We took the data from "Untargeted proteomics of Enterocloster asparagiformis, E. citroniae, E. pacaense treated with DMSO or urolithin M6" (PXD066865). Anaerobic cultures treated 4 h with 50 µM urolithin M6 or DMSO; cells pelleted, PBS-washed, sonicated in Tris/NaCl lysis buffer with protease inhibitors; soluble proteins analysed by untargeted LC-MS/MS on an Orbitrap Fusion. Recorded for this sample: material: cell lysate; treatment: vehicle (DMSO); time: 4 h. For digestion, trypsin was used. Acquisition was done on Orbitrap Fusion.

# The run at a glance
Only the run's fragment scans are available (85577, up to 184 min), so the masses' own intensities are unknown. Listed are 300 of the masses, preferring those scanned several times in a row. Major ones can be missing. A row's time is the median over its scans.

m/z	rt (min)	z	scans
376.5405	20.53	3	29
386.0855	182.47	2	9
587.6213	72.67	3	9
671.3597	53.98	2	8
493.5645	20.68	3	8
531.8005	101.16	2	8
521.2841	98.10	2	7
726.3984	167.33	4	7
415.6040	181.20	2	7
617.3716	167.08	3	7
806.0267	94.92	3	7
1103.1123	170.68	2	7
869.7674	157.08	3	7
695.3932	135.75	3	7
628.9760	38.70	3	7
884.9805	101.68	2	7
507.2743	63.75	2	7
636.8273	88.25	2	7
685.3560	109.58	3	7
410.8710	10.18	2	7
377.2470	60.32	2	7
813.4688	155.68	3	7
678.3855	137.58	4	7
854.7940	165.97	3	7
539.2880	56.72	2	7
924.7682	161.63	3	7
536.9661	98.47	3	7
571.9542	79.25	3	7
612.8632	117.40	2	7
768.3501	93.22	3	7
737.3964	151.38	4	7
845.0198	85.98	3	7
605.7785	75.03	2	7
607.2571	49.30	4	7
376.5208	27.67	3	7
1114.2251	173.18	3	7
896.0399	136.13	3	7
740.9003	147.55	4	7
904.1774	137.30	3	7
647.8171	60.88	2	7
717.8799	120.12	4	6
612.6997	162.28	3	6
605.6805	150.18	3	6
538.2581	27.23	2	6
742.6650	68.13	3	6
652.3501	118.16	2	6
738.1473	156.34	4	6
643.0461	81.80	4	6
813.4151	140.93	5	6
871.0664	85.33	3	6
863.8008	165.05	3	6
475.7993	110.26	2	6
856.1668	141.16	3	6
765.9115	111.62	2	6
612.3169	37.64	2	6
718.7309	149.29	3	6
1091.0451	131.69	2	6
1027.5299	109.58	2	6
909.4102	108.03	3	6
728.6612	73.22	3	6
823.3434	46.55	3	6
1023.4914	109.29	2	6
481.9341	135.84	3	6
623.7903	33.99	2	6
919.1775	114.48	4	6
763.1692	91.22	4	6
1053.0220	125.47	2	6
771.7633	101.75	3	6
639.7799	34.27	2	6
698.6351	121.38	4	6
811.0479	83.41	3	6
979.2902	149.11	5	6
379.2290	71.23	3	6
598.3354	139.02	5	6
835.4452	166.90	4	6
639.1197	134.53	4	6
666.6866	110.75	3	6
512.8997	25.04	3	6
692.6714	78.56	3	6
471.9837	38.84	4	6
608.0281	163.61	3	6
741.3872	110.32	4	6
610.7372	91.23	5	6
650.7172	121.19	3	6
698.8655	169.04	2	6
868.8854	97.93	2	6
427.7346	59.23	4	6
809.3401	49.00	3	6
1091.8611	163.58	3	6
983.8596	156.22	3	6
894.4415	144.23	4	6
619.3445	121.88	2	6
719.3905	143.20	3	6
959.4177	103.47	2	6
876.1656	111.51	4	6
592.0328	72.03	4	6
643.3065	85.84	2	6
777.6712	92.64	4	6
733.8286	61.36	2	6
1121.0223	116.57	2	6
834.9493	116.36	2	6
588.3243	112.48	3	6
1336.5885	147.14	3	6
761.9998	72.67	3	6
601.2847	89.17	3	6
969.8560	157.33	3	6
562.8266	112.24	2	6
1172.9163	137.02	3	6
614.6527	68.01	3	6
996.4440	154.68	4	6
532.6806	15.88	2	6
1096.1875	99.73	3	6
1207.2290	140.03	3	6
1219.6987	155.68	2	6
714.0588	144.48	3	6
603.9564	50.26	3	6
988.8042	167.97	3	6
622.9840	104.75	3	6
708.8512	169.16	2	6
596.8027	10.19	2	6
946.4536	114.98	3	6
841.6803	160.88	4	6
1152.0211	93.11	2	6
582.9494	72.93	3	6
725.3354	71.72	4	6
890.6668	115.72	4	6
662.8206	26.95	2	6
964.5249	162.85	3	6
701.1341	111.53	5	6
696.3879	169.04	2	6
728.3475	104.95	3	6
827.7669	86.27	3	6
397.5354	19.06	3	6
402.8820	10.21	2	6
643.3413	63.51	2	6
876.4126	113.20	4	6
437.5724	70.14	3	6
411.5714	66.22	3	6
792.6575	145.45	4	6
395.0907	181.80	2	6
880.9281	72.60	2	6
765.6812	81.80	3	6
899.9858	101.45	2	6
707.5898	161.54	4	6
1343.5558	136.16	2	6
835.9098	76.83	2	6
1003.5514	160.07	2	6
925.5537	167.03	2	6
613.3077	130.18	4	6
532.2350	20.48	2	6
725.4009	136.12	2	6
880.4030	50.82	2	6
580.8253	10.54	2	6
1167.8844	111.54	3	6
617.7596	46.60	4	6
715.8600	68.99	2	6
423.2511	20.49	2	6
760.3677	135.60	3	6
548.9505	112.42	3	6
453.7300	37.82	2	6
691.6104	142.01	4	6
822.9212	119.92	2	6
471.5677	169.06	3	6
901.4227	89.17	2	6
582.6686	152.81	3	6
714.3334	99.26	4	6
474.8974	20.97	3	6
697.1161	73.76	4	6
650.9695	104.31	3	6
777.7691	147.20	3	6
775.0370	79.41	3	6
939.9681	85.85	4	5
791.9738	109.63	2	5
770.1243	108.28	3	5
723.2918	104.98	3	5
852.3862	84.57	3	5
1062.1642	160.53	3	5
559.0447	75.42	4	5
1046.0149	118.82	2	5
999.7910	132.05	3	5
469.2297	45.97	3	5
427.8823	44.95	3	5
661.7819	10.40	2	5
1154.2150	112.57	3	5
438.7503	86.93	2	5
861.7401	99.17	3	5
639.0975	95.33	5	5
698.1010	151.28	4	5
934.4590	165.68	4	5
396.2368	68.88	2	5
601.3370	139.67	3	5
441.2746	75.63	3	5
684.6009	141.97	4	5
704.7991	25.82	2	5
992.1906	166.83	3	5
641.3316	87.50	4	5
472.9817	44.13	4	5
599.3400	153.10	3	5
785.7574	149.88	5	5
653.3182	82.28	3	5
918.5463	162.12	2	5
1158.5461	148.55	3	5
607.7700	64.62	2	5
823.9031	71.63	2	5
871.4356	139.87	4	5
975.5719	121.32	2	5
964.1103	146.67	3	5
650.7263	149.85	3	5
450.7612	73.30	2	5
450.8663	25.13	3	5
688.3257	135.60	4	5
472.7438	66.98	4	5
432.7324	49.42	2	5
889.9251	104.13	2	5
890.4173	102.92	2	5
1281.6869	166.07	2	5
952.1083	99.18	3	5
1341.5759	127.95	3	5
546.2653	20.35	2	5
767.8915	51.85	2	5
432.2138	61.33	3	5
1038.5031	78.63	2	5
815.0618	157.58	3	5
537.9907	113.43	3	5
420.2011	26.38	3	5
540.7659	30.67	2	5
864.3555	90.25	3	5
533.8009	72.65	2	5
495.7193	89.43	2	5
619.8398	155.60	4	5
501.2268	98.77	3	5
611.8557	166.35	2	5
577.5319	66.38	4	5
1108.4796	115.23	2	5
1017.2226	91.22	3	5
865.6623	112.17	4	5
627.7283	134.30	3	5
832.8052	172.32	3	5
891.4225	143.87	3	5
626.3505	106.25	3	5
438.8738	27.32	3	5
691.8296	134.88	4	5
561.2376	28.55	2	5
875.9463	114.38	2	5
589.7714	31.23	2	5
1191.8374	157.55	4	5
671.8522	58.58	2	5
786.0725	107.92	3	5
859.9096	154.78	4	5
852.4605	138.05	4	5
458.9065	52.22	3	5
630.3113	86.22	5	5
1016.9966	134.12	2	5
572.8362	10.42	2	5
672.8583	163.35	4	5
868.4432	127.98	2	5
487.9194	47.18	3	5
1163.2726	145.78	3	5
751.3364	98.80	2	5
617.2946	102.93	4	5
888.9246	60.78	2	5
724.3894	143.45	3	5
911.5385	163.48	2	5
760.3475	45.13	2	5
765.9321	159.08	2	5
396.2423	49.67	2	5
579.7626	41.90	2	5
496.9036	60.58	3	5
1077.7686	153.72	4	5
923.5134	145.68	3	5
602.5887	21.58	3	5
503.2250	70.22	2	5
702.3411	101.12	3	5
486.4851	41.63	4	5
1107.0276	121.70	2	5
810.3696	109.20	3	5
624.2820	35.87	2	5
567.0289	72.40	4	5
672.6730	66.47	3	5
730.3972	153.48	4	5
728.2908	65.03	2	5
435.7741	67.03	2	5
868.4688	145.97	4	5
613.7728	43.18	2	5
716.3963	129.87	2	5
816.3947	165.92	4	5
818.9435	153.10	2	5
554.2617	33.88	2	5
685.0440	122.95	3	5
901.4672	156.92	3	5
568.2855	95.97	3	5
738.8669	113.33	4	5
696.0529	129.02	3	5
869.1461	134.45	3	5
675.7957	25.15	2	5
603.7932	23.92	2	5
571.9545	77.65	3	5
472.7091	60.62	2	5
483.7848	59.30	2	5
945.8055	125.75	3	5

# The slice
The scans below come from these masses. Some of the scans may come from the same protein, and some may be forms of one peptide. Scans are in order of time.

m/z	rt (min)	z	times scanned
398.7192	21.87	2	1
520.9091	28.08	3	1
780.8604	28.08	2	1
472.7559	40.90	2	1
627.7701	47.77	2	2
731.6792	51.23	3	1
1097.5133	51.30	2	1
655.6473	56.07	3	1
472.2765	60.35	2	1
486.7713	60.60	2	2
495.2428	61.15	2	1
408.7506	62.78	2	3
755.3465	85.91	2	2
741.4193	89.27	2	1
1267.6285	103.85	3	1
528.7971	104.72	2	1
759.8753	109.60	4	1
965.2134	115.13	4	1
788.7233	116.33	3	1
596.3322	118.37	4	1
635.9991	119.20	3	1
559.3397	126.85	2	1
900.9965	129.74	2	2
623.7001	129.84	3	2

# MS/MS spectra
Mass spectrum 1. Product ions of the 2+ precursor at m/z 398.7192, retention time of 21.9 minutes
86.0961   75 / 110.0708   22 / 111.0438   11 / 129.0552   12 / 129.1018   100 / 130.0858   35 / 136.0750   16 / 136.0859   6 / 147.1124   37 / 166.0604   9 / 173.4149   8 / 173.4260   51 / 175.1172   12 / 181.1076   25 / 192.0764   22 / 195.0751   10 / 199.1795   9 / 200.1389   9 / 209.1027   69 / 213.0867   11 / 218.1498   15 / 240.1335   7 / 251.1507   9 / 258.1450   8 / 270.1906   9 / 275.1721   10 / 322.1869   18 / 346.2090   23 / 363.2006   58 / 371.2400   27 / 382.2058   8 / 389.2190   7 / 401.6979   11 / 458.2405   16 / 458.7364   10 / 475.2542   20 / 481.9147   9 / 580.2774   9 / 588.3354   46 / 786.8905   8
Interpreted peaks:
129.10 → y_1-H2O+
86.10 → imm. L/I
147.11 → y_1+
130.09 → y_1-NH3+
346.21 → y_4+
110.07 → imm. H
475.25 → y_5+
322.19 → b_3+
218.15 → y_2+
275.17 → y_3+
200.14 → y_2-H2O+
258.15 → y_3-NH3+
Assignment: IAHEAGAK - high, 99%
From: Probable glycine dehydrogenase (decarboxylating) subunit 1 (gcvPA, A0AA41FGA6, Enterocloster citroniae)

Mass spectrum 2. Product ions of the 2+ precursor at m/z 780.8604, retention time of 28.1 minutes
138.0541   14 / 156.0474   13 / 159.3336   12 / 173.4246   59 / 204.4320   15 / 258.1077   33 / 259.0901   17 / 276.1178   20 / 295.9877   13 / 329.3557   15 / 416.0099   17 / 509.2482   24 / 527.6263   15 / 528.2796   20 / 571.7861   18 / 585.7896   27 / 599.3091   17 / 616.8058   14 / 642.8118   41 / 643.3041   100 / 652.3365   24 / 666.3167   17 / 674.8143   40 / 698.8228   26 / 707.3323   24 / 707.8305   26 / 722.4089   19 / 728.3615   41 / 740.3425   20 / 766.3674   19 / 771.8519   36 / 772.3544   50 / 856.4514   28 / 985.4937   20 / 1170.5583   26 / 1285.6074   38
Interpreted peaks:
643.30 → b_11++
772.35 → p-NH3++
728.36 → b_6+
1285.61 → b_11+
771.85 → p-H2O++
258.11 → y_2-H2O+
856.45 → b_7+
585.79 → b_10++
698.82 → b_12-NH3++
1170.56 → b_10+
707.83 → b_12++ M+1
707.33 → b_12++
276.12 → y_2+
985.49 → b_8+
528.28 → b_4+
259.09 → y_2-NH3+
599.31 → b_5+
Assignment: LREEAEKENADQE - high, 99%
From: 4-alpha-glucanotransferase (malQ, C0D831, [Clostridium] asparagiforme)

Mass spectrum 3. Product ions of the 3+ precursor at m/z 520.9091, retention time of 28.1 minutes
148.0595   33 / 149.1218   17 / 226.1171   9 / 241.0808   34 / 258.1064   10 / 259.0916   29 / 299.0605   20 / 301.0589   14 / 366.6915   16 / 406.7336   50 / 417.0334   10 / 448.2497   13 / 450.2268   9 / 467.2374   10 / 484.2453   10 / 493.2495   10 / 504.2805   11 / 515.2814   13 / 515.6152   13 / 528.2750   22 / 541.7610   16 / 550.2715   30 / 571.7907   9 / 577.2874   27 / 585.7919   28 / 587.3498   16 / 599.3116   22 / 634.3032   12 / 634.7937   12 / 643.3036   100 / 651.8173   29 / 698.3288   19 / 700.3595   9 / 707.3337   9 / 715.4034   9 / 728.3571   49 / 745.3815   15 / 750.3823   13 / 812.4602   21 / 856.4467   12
The same neutral mass as scan 2, at another charge and at about the same time. Shared peaks include scan 2's b_4+, b_5+, b_6+, b_7+, b_10++, b_11++ and b_12++.
Interpreted peaks:
643.30 → b_11++
728.36 → b_6+
148.06 → y_1+
550.27 → b_9++
259.09 → y_2-NH3+
585.79 → b_10++
528.28 → b_4+
599.31 → b_5+
698.33 → b_12-H2O++
541.76 → b_9-NH3++
634.79 → b_11-NH3++
856.45 → b_7+
634.30 → b_11-H2O++
258.11 → y_2-H2O+
493.25 → b_8++
484.25 → b_8-H2O++
700.36 → a_6+
707.33 → b_12++
Assignment: LREEAEKENADQE - high, 99%
From: 4-alpha-glucanotransferase (malQ, C0D831, [Clostridium] asparagiforme)
Apparently also in the isolation window: HTKPAAGSPQGGIVNK [z=3] - y_6+ 587.35, y_7+ 715.40, b_8+ 750.38, y_8+ 812.46

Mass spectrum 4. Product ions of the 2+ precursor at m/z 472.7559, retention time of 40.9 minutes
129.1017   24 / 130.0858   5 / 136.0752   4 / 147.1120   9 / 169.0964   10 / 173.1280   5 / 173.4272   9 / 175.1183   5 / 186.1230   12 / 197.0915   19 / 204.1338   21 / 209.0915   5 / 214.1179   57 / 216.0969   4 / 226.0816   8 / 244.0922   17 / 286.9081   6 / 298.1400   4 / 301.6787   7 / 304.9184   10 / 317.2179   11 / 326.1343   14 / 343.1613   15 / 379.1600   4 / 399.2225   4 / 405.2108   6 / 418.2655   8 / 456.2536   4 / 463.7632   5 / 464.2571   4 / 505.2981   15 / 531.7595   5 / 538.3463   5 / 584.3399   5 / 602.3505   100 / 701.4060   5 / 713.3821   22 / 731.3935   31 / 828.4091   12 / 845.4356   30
Interpreted peaks:
602.35 → y_6+
214.12 → b_2+
731.39 → y_7+
845.44 → y_8+
129.10 → y_1-H2O+
713.38 → y_7-H2O+
204.13 → y_2+
197.09 → b_2-NH3+
244.09 → int. NE
505.30 → y_5+
343.16 → b_3+
326.13 → b_3-NH3+
828.41 → y_8-NH3+
186.12 → a_2+
317.22 → y_3+
147.11 → y_1+
418.27 → y_4+
226.08 → int. NE-H2O
301.68 → y_6++
584.34 → y_6-H2O+
130.09 → y_1-NH3+
216.10 → int. NE-CO
399.22 → int. PSTL
Assignment: VNEPSTLGK - high, 99%
From: 4-alpha-glucanotransferase (malQ, C0D831, [Clostridium] asparagiforme)

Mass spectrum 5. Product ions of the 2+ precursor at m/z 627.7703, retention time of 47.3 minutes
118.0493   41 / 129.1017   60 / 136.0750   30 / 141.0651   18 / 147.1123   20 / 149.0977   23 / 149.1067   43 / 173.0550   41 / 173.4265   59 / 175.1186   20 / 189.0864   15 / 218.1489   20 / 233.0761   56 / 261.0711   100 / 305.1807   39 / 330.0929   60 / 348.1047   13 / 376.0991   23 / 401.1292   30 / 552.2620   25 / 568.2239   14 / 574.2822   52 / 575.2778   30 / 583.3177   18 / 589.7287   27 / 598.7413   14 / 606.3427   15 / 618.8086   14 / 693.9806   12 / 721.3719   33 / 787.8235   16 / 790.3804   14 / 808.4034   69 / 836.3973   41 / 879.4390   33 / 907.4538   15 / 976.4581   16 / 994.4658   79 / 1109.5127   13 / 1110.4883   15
Interpreted peaks: no assignments
Assignment: no peptide assigned

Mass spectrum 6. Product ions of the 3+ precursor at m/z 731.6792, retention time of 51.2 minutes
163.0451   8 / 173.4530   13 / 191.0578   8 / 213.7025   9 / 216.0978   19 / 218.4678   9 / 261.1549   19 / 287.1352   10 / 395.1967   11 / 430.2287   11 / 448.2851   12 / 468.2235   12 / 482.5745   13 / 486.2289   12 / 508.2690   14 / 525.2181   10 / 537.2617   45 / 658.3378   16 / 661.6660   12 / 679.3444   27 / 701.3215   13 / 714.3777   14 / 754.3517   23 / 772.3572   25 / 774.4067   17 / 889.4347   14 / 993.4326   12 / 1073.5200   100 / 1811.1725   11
Interpreted peaks:
1073.52 → y_10+
537.26 → y_10++
772.36 → b_10+
754.35 → b_10-H2O+
261.15 → y_2+
216.10 → b_2+
774.41 → y_7+
889.43 → y_8+
701.32 → b_9+
468.22 → b_6-H2O+
486.23 → b_6+
287.14 → b_3+
Assignment: SQAGAAGSAAYGQPSDSAQQVNK - fairly high, 90%
From: ABC transporter, ATP-binding protein (CLOSTASPAR_06478, C0DB23, [Clostridium] asparagiforme)

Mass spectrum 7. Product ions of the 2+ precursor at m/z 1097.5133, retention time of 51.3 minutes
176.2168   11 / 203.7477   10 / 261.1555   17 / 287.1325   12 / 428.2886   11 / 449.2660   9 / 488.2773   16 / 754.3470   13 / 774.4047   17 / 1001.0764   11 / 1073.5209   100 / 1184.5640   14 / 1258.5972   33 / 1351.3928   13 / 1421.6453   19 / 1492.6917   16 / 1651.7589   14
Interpreted peaks:
1073.52 → y_10+
1258.60 → y_12+
1421.65 → y_13+
774.40 → y_7+
261.16 → y_2+
1492.69 → y_14+
488.28 → y_4+
1184.56 → y_11-NH3+
754.35 → b_10-H2O+
287.13 → b_3+
Assignment: SQAGAAGSAAYGQPSDSAQQVNK picked at isotope +1 - fairly high, 90%
From: ABC transporter, ATP-binding protein (CLOSTASPAR_06478, C0DB23, [Clostridium] asparagiforme)

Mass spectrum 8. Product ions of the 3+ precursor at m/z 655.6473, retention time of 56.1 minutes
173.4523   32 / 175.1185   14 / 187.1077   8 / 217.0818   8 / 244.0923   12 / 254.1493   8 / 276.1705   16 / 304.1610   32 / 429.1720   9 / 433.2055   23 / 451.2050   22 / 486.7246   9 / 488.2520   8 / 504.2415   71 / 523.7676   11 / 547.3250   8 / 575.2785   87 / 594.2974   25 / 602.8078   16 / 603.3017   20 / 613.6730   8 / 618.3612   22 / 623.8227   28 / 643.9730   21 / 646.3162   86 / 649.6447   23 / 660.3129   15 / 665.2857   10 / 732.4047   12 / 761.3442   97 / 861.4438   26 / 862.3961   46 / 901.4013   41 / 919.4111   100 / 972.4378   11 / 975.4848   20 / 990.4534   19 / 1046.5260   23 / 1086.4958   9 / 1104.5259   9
Interpreted peaks:
919.41 → y_9+
761.34 → y_7+
575.28 → y_5+
646.32 → y_6+
504.24 → y_4+
862.40 → y_8+
901.40 → y_9-H2O+
304.16 → y_2+
861.44 → b_9+
649.64 → p-H2O+++
1046.53 → b_11+
433.21 → y_3+
618.36 → b_6+
451.21 → y_9-H2O++
975.48 → b_10+
990.45 → y_10+
276.17 → b_2+
602.81 → b_13++
660.31 → b_14++
175.12 → y_1+
732.40 → b_8+
244.09 → int. EN
972.44 → y_10-H2O+
523.77 → b_11++
665.29 → y_14-H2O++
486.72 → y_10-H2O++
547.33 → b_5+
488.25 → b_10++
217.08 → int. TD
Assignment: FKGTLAGGENAGTDAAAEER - high, 99%
From: 4-alpha-glucanotransferase (malQ, C0D831, [Clostridium] asparagiforme)

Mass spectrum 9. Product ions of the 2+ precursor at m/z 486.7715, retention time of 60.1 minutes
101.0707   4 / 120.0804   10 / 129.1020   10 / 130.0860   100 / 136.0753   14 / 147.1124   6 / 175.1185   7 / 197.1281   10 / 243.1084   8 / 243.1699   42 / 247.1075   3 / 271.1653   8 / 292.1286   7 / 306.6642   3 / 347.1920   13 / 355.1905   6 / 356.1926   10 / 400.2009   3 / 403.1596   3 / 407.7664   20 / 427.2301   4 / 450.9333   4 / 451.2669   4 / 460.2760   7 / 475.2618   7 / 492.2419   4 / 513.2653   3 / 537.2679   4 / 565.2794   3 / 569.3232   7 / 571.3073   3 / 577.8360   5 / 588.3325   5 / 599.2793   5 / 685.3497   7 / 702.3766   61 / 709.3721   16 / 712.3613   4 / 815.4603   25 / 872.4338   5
Interpreted peaks:
130.09 → y_1-NH3+
347.19 → y_3+
129.10 → y_1-H2O+
460.28 → y_4+
147.11 → y_1+
101.07 → a_1+
513.27 → b_5+
Assignment: QEAALLAEK - very low, 30% or other - medium, 70%
From: Chemotaxis signal transduction protein (ABID13_003489, A0ABV2G0N0, Enterocloster citroniae), if the peptide is right

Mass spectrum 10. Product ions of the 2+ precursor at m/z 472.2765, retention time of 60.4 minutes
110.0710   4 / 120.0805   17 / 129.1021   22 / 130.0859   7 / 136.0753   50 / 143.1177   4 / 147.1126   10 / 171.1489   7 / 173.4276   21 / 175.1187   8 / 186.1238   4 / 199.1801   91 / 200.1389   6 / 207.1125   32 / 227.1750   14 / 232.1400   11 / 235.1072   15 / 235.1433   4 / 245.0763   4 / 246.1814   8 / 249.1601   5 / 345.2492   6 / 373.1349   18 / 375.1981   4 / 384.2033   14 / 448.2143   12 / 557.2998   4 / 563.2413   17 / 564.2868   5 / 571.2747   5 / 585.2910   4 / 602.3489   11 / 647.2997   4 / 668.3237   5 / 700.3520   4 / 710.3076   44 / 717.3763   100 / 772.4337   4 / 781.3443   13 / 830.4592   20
Interpreted peaks:
717.38 → y_6+
199.18 → a_2+
129.10 → y_1-H2O+
830.46 → y_7+
373.13 → int. DEQ
227.18 → b_2+
602.35 → y_5+
147.11 → y_1+
246.18 → y_2+
130.09 → y_1-NH3+
345.25 → y_3+
245.08 → int. DE
700.35 → y_6-NH3+
Assignment: LIDEQVVK - fairly high, 95%
From: ATP-dependent zinc metalloprotease FtsH (hflB, A0AA41FFV0, Enterocloster citroniae)
Apparently also in the isolation window: YAFDTDGR [z=2] - y_1+ 175.12, y_2+ 232.14, b_2+ 235.11, y_4+ 448.21, y_5+ 563.24, y_6+ 710.31, y_7+ 781.34

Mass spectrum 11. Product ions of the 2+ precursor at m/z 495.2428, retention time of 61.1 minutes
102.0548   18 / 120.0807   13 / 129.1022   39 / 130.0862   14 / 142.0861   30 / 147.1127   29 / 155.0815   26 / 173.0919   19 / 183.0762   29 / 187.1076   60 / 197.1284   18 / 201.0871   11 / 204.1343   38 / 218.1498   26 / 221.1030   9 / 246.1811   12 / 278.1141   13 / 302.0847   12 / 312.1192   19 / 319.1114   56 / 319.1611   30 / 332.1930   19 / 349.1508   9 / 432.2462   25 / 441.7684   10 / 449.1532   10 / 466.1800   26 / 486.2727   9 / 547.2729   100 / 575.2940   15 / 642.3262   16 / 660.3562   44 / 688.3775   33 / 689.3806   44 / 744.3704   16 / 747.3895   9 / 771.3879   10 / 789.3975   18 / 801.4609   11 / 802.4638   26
Interpreted peaks:
547.27 → y_5+
187.11 → y_2-NH3+
660.36 → y_6+
129.10 → y_1-H2O+
204.13 → y_2+
319.16 → y_3+
183.08 → b_2-H2O+
147.11 → y_1+
432.25 → y_4+
312.12 → b_3-H2O+
173.09 → a_2+
102.05 → a_1+
789.40 → y_7+
130.09 → y_1-NH3+
201.09 → b_2+
771.39 → y_7-H2O+
Assignment: EAEIDLDGK - high, 99%
From: Zinc-ribbon domain-containing protein (CLOSTASPAR_02760, C0D0H4, [Clostridium] asparagiforme)

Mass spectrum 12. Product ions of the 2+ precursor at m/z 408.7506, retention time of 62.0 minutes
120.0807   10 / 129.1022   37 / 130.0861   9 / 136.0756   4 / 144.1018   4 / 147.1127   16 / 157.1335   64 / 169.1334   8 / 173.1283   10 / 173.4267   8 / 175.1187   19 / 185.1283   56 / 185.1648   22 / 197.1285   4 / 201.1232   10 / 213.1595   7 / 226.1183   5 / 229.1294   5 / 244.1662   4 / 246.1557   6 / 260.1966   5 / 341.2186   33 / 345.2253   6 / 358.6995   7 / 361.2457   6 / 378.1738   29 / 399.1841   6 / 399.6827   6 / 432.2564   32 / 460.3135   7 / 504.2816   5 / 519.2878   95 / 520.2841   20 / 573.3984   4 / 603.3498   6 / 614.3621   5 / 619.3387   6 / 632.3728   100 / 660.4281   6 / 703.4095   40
Interpreted peaks:
632.37 → y_6+
519.29 → y_5+
157.13 → a_2+
185.13 → b_2+
703.41 → y_7+
432.26 → y_4+
175.12 → y_1+
201.12 → int. LS
173.13 → int. LS-CO
345.23 → y_3+
246.16 → y_2+
614.36 → y_6-H2O+
229.13 → y_2-NH3+
Assignment: LALSSVAR - high, 99%
From: 4-alpha-glucanotransferase (malQ, C0D831, [Clostridium] asparagiforme)

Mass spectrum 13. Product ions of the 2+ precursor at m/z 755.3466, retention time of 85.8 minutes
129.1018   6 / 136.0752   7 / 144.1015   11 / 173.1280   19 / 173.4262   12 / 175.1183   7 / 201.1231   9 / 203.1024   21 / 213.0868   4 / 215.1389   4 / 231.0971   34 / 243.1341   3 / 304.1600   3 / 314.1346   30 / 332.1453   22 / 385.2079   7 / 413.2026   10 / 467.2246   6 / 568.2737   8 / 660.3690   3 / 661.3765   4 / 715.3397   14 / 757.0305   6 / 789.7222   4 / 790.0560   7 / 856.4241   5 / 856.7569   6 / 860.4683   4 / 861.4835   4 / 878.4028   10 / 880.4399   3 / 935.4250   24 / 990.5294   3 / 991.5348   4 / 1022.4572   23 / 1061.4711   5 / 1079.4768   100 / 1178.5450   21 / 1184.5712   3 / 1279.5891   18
Interpreted peaks:
1079.48 → y_9+
231.10 → b_2+
314.13 → b_3-H2O+
935.43 → y_7+
1022.46 → y_8+
332.15 → b_3+
1178.55 → y_10+
203.10 → a_2+
173.13 → int. TV-CO
1279.59 → y_11+
715.34 → y_5+
413.20 → b_4-H2O+
878.40 → y_6+
201.12 → int. TV
568.27 → y_4+
136.08 → imm. Y
175.12 → y_1+
467.22 → y_3+
1061.47 → y_9-H2O+
213.09 → b_2-H2O+
304.16 → y_2+
Assignment: TETVGSGYFTYER - high, 99%
From: Zinc-ribbon domain-containing protein (CLOSTASPAR_02760, C0D0H4, [Clostridium] asparagiforme)

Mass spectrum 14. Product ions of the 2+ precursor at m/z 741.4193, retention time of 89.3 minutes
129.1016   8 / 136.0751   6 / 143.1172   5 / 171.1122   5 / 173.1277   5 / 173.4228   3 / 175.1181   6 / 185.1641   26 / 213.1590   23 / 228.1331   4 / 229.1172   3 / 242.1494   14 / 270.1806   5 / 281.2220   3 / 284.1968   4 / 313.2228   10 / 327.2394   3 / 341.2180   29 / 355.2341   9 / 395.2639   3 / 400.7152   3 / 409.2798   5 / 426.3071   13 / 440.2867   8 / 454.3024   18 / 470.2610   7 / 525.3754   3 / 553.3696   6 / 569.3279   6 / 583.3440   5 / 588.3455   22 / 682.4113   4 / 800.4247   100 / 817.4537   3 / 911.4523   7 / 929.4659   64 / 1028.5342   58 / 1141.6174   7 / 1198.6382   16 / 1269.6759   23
Interpreted peaks:
800.42 → y_8+
929.47 → y_9+
1028.53 → y_10+
341.22 → b_4+
185.16 → a_2+
1269.68 → y_13+
213.16 → b_2+
588.35 → y_6+
454.30 → b_5+
1198.64 → y_12+
242.15 → int. AGL
426.31 → a_5+
313.22 → a_4+
911.45 → y_9-H2O+
1141.62 → y_11+
175.12 → y_1+
553.37 → b_6+
270.18 → int. GLV
171.11 → int. VA
143.12 → int. VA-CO
284.20 → b_3+
682.41 → b_7+
228.13 → int. VAG
229.12 → int. VE
400.72 → y_8++
525.38 → a_6+
Assignment: IVAGLVEPDGGTVVR - high, 99%
From: ABC transporter, ATP-binding protein (CLOSTASPAR_06478, C0DB23, [Clostridium] asparagiforme)

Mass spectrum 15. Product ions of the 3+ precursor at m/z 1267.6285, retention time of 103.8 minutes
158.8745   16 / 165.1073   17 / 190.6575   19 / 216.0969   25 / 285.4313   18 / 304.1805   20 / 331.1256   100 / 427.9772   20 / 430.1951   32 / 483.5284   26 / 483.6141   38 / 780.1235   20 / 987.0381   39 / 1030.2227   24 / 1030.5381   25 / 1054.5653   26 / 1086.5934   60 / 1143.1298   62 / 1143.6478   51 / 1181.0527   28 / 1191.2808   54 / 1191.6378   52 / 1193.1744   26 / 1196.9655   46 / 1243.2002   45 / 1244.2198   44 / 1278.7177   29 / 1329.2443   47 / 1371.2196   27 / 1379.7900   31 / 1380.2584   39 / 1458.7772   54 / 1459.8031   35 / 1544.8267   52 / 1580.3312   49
Interpreted peaks: no assignments
Assignment: none found

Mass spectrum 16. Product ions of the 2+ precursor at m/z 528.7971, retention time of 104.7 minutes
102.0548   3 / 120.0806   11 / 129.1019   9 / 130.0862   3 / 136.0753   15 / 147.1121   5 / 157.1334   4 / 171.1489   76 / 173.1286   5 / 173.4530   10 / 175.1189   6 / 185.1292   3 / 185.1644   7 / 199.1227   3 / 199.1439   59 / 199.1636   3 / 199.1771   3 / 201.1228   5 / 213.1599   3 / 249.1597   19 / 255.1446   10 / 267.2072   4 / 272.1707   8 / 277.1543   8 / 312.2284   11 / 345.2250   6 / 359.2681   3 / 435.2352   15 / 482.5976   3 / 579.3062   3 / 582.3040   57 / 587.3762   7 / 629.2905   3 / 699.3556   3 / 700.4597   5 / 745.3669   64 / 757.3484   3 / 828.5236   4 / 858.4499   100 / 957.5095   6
Interpreted peaks:
858.45 → y_6+
171.15 → a_2+
745.37 → y_5+
199.14 → b_2+
582.30 → y_4+
249.16 → int. LY-CO
435.24 → y_3+
136.08 → imm. Y
312.23 → b_3+
120.08 → imm. F
255.14 → y_2-NH3+
272.17 → y_2+
277.15 → int. LY
185.16 → int. VL-CO
175.12 → y_1+
213.16 → int. VL
Assignment: VVLYFYPR - high, 99%
From: thioredoxin-dependent peroxiredoxin (CLOSTASPAR_04203, C0D4K9, [Clostridium] asparagiforme)
Apparently also in the isolation window: VTNENAQQILDIVK [z=3] - y_1+ 147.11, b_2+ 201.12, y_3+ 359.27, y_5+ 587.38, b_6+ 629.29, y_6+ 700.46, b_7+ 757.35, y_7+ 828.52

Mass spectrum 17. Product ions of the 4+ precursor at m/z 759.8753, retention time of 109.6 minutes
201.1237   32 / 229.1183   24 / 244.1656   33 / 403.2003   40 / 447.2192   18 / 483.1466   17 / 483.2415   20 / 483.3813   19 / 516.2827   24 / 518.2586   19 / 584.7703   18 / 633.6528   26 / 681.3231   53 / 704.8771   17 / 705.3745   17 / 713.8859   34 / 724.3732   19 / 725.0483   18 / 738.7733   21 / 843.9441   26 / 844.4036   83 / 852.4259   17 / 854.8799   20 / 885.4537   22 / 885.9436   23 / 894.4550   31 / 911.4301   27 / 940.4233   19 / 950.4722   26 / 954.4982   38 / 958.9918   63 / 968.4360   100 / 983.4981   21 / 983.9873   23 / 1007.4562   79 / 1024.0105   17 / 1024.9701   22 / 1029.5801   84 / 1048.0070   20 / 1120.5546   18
Interpreted peaks:
1007.46 → y_8+
958.99 → b_16++
681.32 → y_6+
713.89 → b_12++
894.46 → b_15++
950.47 → b_16-NH3++
843.94 → b_14++
885.94 → b_15-NH3++
885.45 → b_15-H2O++
518.26 → y_5+
1120.55 → y_9+
447.22 → y_4+
705.37 → b_12-NH3++
704.88 → b_12-H2O++
Assignment: LREQLKEEEIASPYTELYYYANGEK - fairly high, 90%
From: Zinc-ribbon domain-containing protein (CLOSTASPAR_02760, C0D0H4, [Clostridium] asparagiforme)

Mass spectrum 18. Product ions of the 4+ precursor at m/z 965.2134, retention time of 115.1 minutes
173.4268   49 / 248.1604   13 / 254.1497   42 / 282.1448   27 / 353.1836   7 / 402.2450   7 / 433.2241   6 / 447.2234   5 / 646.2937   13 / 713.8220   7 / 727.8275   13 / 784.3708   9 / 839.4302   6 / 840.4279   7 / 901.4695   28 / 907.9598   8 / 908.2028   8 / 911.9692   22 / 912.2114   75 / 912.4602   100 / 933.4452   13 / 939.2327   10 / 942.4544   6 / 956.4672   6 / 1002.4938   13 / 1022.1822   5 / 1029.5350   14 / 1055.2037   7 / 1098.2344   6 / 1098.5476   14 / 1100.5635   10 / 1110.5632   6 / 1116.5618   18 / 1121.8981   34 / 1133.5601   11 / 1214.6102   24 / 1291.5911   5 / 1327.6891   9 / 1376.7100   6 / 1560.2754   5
Interpreted peaks: no assignments
Assignment: no reliable match

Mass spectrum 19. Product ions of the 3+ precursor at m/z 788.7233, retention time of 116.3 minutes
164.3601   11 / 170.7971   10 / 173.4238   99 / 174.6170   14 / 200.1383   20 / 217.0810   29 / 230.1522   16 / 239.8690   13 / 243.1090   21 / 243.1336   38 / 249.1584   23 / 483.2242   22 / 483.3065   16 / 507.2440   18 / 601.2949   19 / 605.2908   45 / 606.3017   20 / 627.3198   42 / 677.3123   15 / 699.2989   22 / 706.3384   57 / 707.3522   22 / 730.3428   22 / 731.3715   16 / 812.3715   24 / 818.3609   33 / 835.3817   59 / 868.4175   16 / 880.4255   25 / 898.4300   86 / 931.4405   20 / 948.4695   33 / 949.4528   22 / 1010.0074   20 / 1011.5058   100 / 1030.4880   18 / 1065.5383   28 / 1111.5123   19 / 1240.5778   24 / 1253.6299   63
Interpreted peaks:
1011.51 → b_10+
898.43 → b_9+
1253.63 → b_12+
835.38 → y_7+
706.34 → y_6+
605.29 → y_5+
627.32 → b_6+
243.13 → int. EI
948.47 → y_8+
818.36 → y_7-NH3+
217.08 → y_2-H2O+
1065.54 → b_19++
880.43 → b_16++
1240.58 → y_10+
243.11 → int. NQ
931.44 → y_8-NH3+
200.14 → b_2+
1111.51 → y_9+
507.24 → int. YLET
230.15 → int. TK
Assignment: AKPDTNAAEILEYLETKNQES - high, 99%
From: thioredoxin-dependent peroxiredoxin (CLOSTASPAR_04203, C0D4K9, [Clostridium] asparagiforme)

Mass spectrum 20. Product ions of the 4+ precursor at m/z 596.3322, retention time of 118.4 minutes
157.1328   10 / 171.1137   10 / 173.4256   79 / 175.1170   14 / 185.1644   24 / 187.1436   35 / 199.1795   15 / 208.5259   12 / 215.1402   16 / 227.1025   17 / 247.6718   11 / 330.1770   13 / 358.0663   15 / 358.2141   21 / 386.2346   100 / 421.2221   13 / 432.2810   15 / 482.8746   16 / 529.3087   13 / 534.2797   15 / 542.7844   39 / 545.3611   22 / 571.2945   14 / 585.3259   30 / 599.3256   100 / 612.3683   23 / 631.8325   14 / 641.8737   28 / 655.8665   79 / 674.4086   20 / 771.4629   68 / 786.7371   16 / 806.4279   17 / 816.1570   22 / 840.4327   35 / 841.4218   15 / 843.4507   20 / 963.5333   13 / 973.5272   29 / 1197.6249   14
Interpreted peaks:
599.33 → b_10++
386.23 → y_7++
655.87 → b_11++
771.46 → y_7+
542.78 → b_9++
840.43 → b_7+
187.14 → int. LT-CO
973.53 → y_9+
545.36 → y_5+
358.21 → int. LPF
674.41 → y_6+
227.10 → int. PE
806.43 → b_14++
215.14 → int. LT
432.28 → y_4+
1197.62 → b_10+
Assignment: FAEKHNLPFILVSDPELTAIK - fairly high, 90%
From: thioredoxin-dependent peroxiredoxin (CLOSTASPAR_04203, C0D4K9, [Clostridium] asparagiforme)

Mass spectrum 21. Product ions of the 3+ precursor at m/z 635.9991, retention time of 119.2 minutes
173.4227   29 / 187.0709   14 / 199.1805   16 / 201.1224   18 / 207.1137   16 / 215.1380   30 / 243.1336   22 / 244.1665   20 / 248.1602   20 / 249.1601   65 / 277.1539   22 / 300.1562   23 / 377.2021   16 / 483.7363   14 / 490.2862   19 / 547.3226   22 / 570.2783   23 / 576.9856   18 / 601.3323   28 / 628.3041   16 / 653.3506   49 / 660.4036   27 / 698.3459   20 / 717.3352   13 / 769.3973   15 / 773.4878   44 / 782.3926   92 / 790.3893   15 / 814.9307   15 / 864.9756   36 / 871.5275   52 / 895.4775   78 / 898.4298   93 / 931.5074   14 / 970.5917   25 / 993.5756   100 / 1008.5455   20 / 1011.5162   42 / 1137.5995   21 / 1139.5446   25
Against scan 19, the neutral mass is about 458.17 Da lighter. The peaks in common include scan 19's b_9+ and b_10+. Moved by the same mass: that scan's y_6+ to 248.16 (y_2+ here), y_7+ to 377.20 (y_3+ here), y_8+ to 490.29 (y_4+ here), y_9+ to 653.35 (y_5+ here), y_10+ to 782.39 (y_6+ here).
Interpreted peaks:
898.43 → b_9+
782.39 → y_6+
895.48 → y_7+
653.35 → y_5+
1011.52 → b_10+
1137.60 → y_9+
698.35 → b_7+
248.16 → y_2+
490.29 → y_4+
377.20 → y_3+
Assignment: AKPDTNAAEILEYLETK - high, 99%
From: thioredoxin-dependent peroxiredoxin (CLOSTASPAR_04203, C0D4K9, [Clostridium] asparagiforme)

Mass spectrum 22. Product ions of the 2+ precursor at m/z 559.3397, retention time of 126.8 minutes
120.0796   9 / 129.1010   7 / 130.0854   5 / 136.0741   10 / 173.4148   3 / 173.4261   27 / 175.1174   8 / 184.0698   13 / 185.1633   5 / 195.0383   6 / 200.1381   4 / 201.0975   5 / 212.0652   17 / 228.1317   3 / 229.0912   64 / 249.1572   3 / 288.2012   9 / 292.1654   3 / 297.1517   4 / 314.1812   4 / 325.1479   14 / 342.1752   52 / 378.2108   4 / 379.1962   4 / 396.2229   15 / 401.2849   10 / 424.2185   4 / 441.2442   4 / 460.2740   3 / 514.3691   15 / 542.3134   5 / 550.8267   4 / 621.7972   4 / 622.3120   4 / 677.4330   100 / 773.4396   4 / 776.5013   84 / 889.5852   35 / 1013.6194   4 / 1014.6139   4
Interpreted peaks:
677.43 → y_5+
776.50 → y_6+
229.09 → b_2+
342.18 → b_3+
889.59 → y_7+
212.07 → b_2-NH3+
514.37 → y_4+
325.15 → b_3-NH3+
401.28 → y_3+
136.07 → imm. Y
288.20 → y_2+
175.12 → y_1+
201.10 → a_2+
424.22 → b_4-NH3+
441.24 → b_4+
314.18 → a_3+
550.83 → p-NH3++
200.14 → int. NL-CO
228.13 → int. NL
Assignment: NNLVYLLLR - high, 99%
From: Zinc-ribbon domain-containing protein (CLOSTASPAR_02760, C0D0H4, [Clostridium] asparagiforme)

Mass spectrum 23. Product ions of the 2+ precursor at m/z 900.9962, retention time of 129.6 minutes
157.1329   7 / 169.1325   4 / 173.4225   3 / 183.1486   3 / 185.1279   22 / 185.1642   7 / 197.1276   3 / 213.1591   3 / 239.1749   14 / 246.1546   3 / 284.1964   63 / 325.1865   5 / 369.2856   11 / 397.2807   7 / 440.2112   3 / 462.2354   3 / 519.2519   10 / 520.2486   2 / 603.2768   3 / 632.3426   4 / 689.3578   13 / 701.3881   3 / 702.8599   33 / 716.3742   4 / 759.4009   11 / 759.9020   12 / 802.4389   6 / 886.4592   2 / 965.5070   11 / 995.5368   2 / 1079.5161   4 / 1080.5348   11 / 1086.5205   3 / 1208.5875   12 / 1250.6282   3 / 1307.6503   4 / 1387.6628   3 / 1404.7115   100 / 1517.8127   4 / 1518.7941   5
Interpreted peaks:
1404.71 → y_13+
284.20 → b_3+
702.86 → y_13++
185.13 → b_2+
689.36 → y_7+
759.90 → y_14++ M+1
1208.59 → y_11+
759.40 → y_14++
369.29 → a_4+
965.51 → y_9+
1080.53 → y_10+
519.25 → y_5+
157.13 → a_2+
185.16 → int. VI-CO
397.28 → b_4+
802.44 → y_8+
325.19 → int. PVQ
169.13 → int. PV-CO
1307.65 → y_12+
1517.81 → y_14+
632.34 → y_6+
197.13 → int. PV
603.28 → int. PVQDY
440.21 → int. PVQD
1387.66 → y_13-NH3+
462.24 → y_4+
246.15 → y_2+
213.16 → int. VI
Assignment: LAVIPVQDYLGLGSEAR - high, 99%
From: 4-alpha-glucanotransferase (malQ, C0D831, [Clostridium] asparagiforme)

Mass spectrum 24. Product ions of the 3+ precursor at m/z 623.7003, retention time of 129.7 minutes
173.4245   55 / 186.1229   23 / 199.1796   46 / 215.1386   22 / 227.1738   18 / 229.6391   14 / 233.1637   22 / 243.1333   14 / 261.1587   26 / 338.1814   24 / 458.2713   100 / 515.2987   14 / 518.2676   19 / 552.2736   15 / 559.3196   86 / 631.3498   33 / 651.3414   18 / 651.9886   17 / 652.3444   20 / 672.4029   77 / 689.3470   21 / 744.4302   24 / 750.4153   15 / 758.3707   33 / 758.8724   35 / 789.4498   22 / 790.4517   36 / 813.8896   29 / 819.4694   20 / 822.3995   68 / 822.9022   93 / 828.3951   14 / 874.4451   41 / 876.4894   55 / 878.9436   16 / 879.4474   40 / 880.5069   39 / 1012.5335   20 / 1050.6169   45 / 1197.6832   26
Interpreted peaks:
458.27 → y_4+
559.32 → y_5+
672.40 → y_6+
876.49 → y_8+
1050.62 → b_10+
880.51 → b_8+
1197.68 → b_11+
789.45 → b_15-H2O++
819.47 → y_7+
229.64 → y_4++
Assignment: KLPIIAEDLGFLTPSVR - fairly high, 90%
From: 4-alpha-glucanotransferase (malQ, C0D831, [Clostridium] asparagiforme)

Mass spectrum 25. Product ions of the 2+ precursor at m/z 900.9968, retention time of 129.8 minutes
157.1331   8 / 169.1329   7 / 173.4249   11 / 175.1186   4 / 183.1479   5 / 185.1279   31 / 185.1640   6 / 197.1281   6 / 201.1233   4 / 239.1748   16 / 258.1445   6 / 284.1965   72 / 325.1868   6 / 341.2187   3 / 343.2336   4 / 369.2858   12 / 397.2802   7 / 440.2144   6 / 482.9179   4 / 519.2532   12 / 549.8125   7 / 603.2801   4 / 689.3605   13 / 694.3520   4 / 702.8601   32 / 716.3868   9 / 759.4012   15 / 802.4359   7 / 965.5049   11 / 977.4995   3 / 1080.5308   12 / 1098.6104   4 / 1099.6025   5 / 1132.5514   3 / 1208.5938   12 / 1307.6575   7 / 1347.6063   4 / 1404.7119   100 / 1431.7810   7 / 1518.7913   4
The same precursor as scan 23 and at about the same time. Shared peaks include that scan's y_8+, y_9+, y_10+, y_11+, y_12+, y_13+, y_13++ and y_14++.
Interpreted peaks:
1404.71 → y_13+
284.20 → b_3+
702.86 → y_13++
185.13 → b_2+
759.40 → y_14++
689.36 → y_7+
1208.59 → y_11+
369.29 → a_4+
1080.53 → y_10+
519.25 → y_5+
965.50 → y_9+
157.13 → a_2+
397.28 → b_4+
802.44 → y_8+
169.13 → int. PV-CO
1307.66 → y_12+
197.13 → int. PV
440.21 → int. PVQD
258.14 → int. LGS
325.19 → int. PVQ
694.35 → y_13-NH3++
175.12 → y_1+
603.28 → int. PVQDY
341.22 → int. LGLG
Assignment: LAVIPVQDYLGLGSEAR - high, 99%
From: 4-alpha-glucanotransferase (malQ, C0D831, [Clostridium] asparagiforme)

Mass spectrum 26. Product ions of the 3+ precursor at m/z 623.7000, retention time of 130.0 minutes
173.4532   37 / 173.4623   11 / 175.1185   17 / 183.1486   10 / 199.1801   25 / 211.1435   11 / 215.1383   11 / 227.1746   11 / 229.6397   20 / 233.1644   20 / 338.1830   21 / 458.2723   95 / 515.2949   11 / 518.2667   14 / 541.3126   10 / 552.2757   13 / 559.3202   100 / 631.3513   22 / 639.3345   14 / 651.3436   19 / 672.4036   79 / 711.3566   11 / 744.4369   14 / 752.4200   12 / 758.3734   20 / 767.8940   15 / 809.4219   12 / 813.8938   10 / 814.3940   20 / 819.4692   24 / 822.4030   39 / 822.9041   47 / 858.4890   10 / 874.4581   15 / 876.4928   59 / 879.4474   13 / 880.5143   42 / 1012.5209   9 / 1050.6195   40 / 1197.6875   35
The same precursor as scan 24 and at about the same time. The peaks in common include scan 24's b_10+, b_11+, y_4+, y_4++, y_5+, y_6+, y_7+ and y_8+.
Interpreted peaks:
559.32 → y_5+
458.27 → y_4+
672.40 → y_6+
876.49 → y_8+
880.51 → b_8+
1050.62 → b_10+
1197.69 → b_11+
199.18 → int. II-CO
819.47 → y_7+
229.64 → y_4++
175.12 → y_1+
639.33 → int. PIIAED
215.14 → int. LT
211.14 → int. LP
227.17 → int. II
183.15 → int. LP-CO
858.49 → y_8-H2O+
541.31 → y_5-H2O+
Assignment: KLPIIAEDLGFLTPSVR - fairly high, 90%
From: 4-alpha-glucanotransferase (malQ, C0D831, [Clostridium] asparagiforme)

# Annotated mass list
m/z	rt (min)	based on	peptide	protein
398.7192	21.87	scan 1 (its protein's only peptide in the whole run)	IAHEAGAK	gcvPA (rests on one peptide)
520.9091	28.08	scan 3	LREEAEKENADQE	malQ
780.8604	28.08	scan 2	LREEAEKENADQE	malQ
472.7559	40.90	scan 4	VNEPSTLGK	malQ
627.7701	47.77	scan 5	unknown	-
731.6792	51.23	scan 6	SQAGAAGSAAYGQPSDSAQQVNK	ABC transporter, ATP-binding protein (C0DB23)
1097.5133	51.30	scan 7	SQAGAAGSAAYGQPSDSAQQVNK picked at isotope +1	ABC transporter, ATP-binding protein (C0DB23)
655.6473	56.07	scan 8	FKGTLAGGENAGTDAAAEER	malQ
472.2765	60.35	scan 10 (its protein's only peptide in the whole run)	LIDEQVVK	hflB (rests on one peptide)
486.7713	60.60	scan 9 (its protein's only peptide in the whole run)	QEAALLAEK (only a guess)	Chemotaxis signal transduction protein (A0ABV2G0N0), if the peptide is right (rests on one peptide)
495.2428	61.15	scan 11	EAEIDLDGK	Zinc-ribbon domain-containing protein (C0D0H4)
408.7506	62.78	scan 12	LALSSVAR	malQ
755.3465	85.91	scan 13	TETVGSGYFTYER	Zinc-ribbon domain-containing protein (C0D0H4)
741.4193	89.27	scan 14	IVAGLVEPDGGTVVR	ABC transporter, ATP-binding protein (C0DB23)
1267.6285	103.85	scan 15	unknown	-
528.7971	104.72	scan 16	VVLYFYPR	thioredoxin-dependent peroxiredoxin (C0D4K9)
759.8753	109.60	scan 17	LREQLKEEEIASPYTELYYYANGEK	Zinc-ribbon domain-containing protein (C0D0H4)
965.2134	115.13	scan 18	unknown	-
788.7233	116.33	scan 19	AKPDTNAAEILEYLETKNQES	thioredoxin-dependent peroxiredoxin (C0D4K9)
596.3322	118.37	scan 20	FAEKHNLPFILVSDPELTAIK	thioredoxin-dependent peroxiredoxin (C0D4K9)
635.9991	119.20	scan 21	AKPDTNAAEILEYLETK	thioredoxin-dependent peroxiredoxin (C0D4K9)
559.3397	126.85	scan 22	NNLVYLLLR	Zinc-ribbon domain-containing protein (C0D0H4)
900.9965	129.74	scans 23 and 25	LAVIPVQDYLGLGSEAR	malQ
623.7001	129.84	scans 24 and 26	KLPIIAEDLGFLTPSVR	malQ

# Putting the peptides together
- Scans 2, 3, 4, 8, 12, 23, 24, 25 and 26: 6 peptides of 4-alpha-glucanotransferase (malQ, C0D831, [Clostridium] asparagiforme). These scans cover residues 112-131, 352-368, 451-484 and 513-525 of its 525 residues.
- Scans 6, 7 and 14: 2 peptides of ABC transporter, ATP-binding protein (CLOSTASPAR_06478, C0DB23, [Clostridium] asparagiforme). These scans cover residues 48-62 and 526-548 of its 638 residues.
- Scans 11, 13, 17 and 22: 4 peptides of Zinc-ribbon domain-containing protein (CLOSTASPAR_02760, C0D0H4, [Clostridium] asparagiforme). These scans cover residues 440-452, 475-499, 576-584 and 595-603 of its 763 residues.
- Scans 16, 19, 20 and 21: 4 peptides of thioredoxin-dependent peroxiredoxin (CLOSTASPAR_04203, C0D4K9, [Clostridium] asparagiforme). These scans cover residues 31-38, 79-99 and 137-157 of its 157 residues.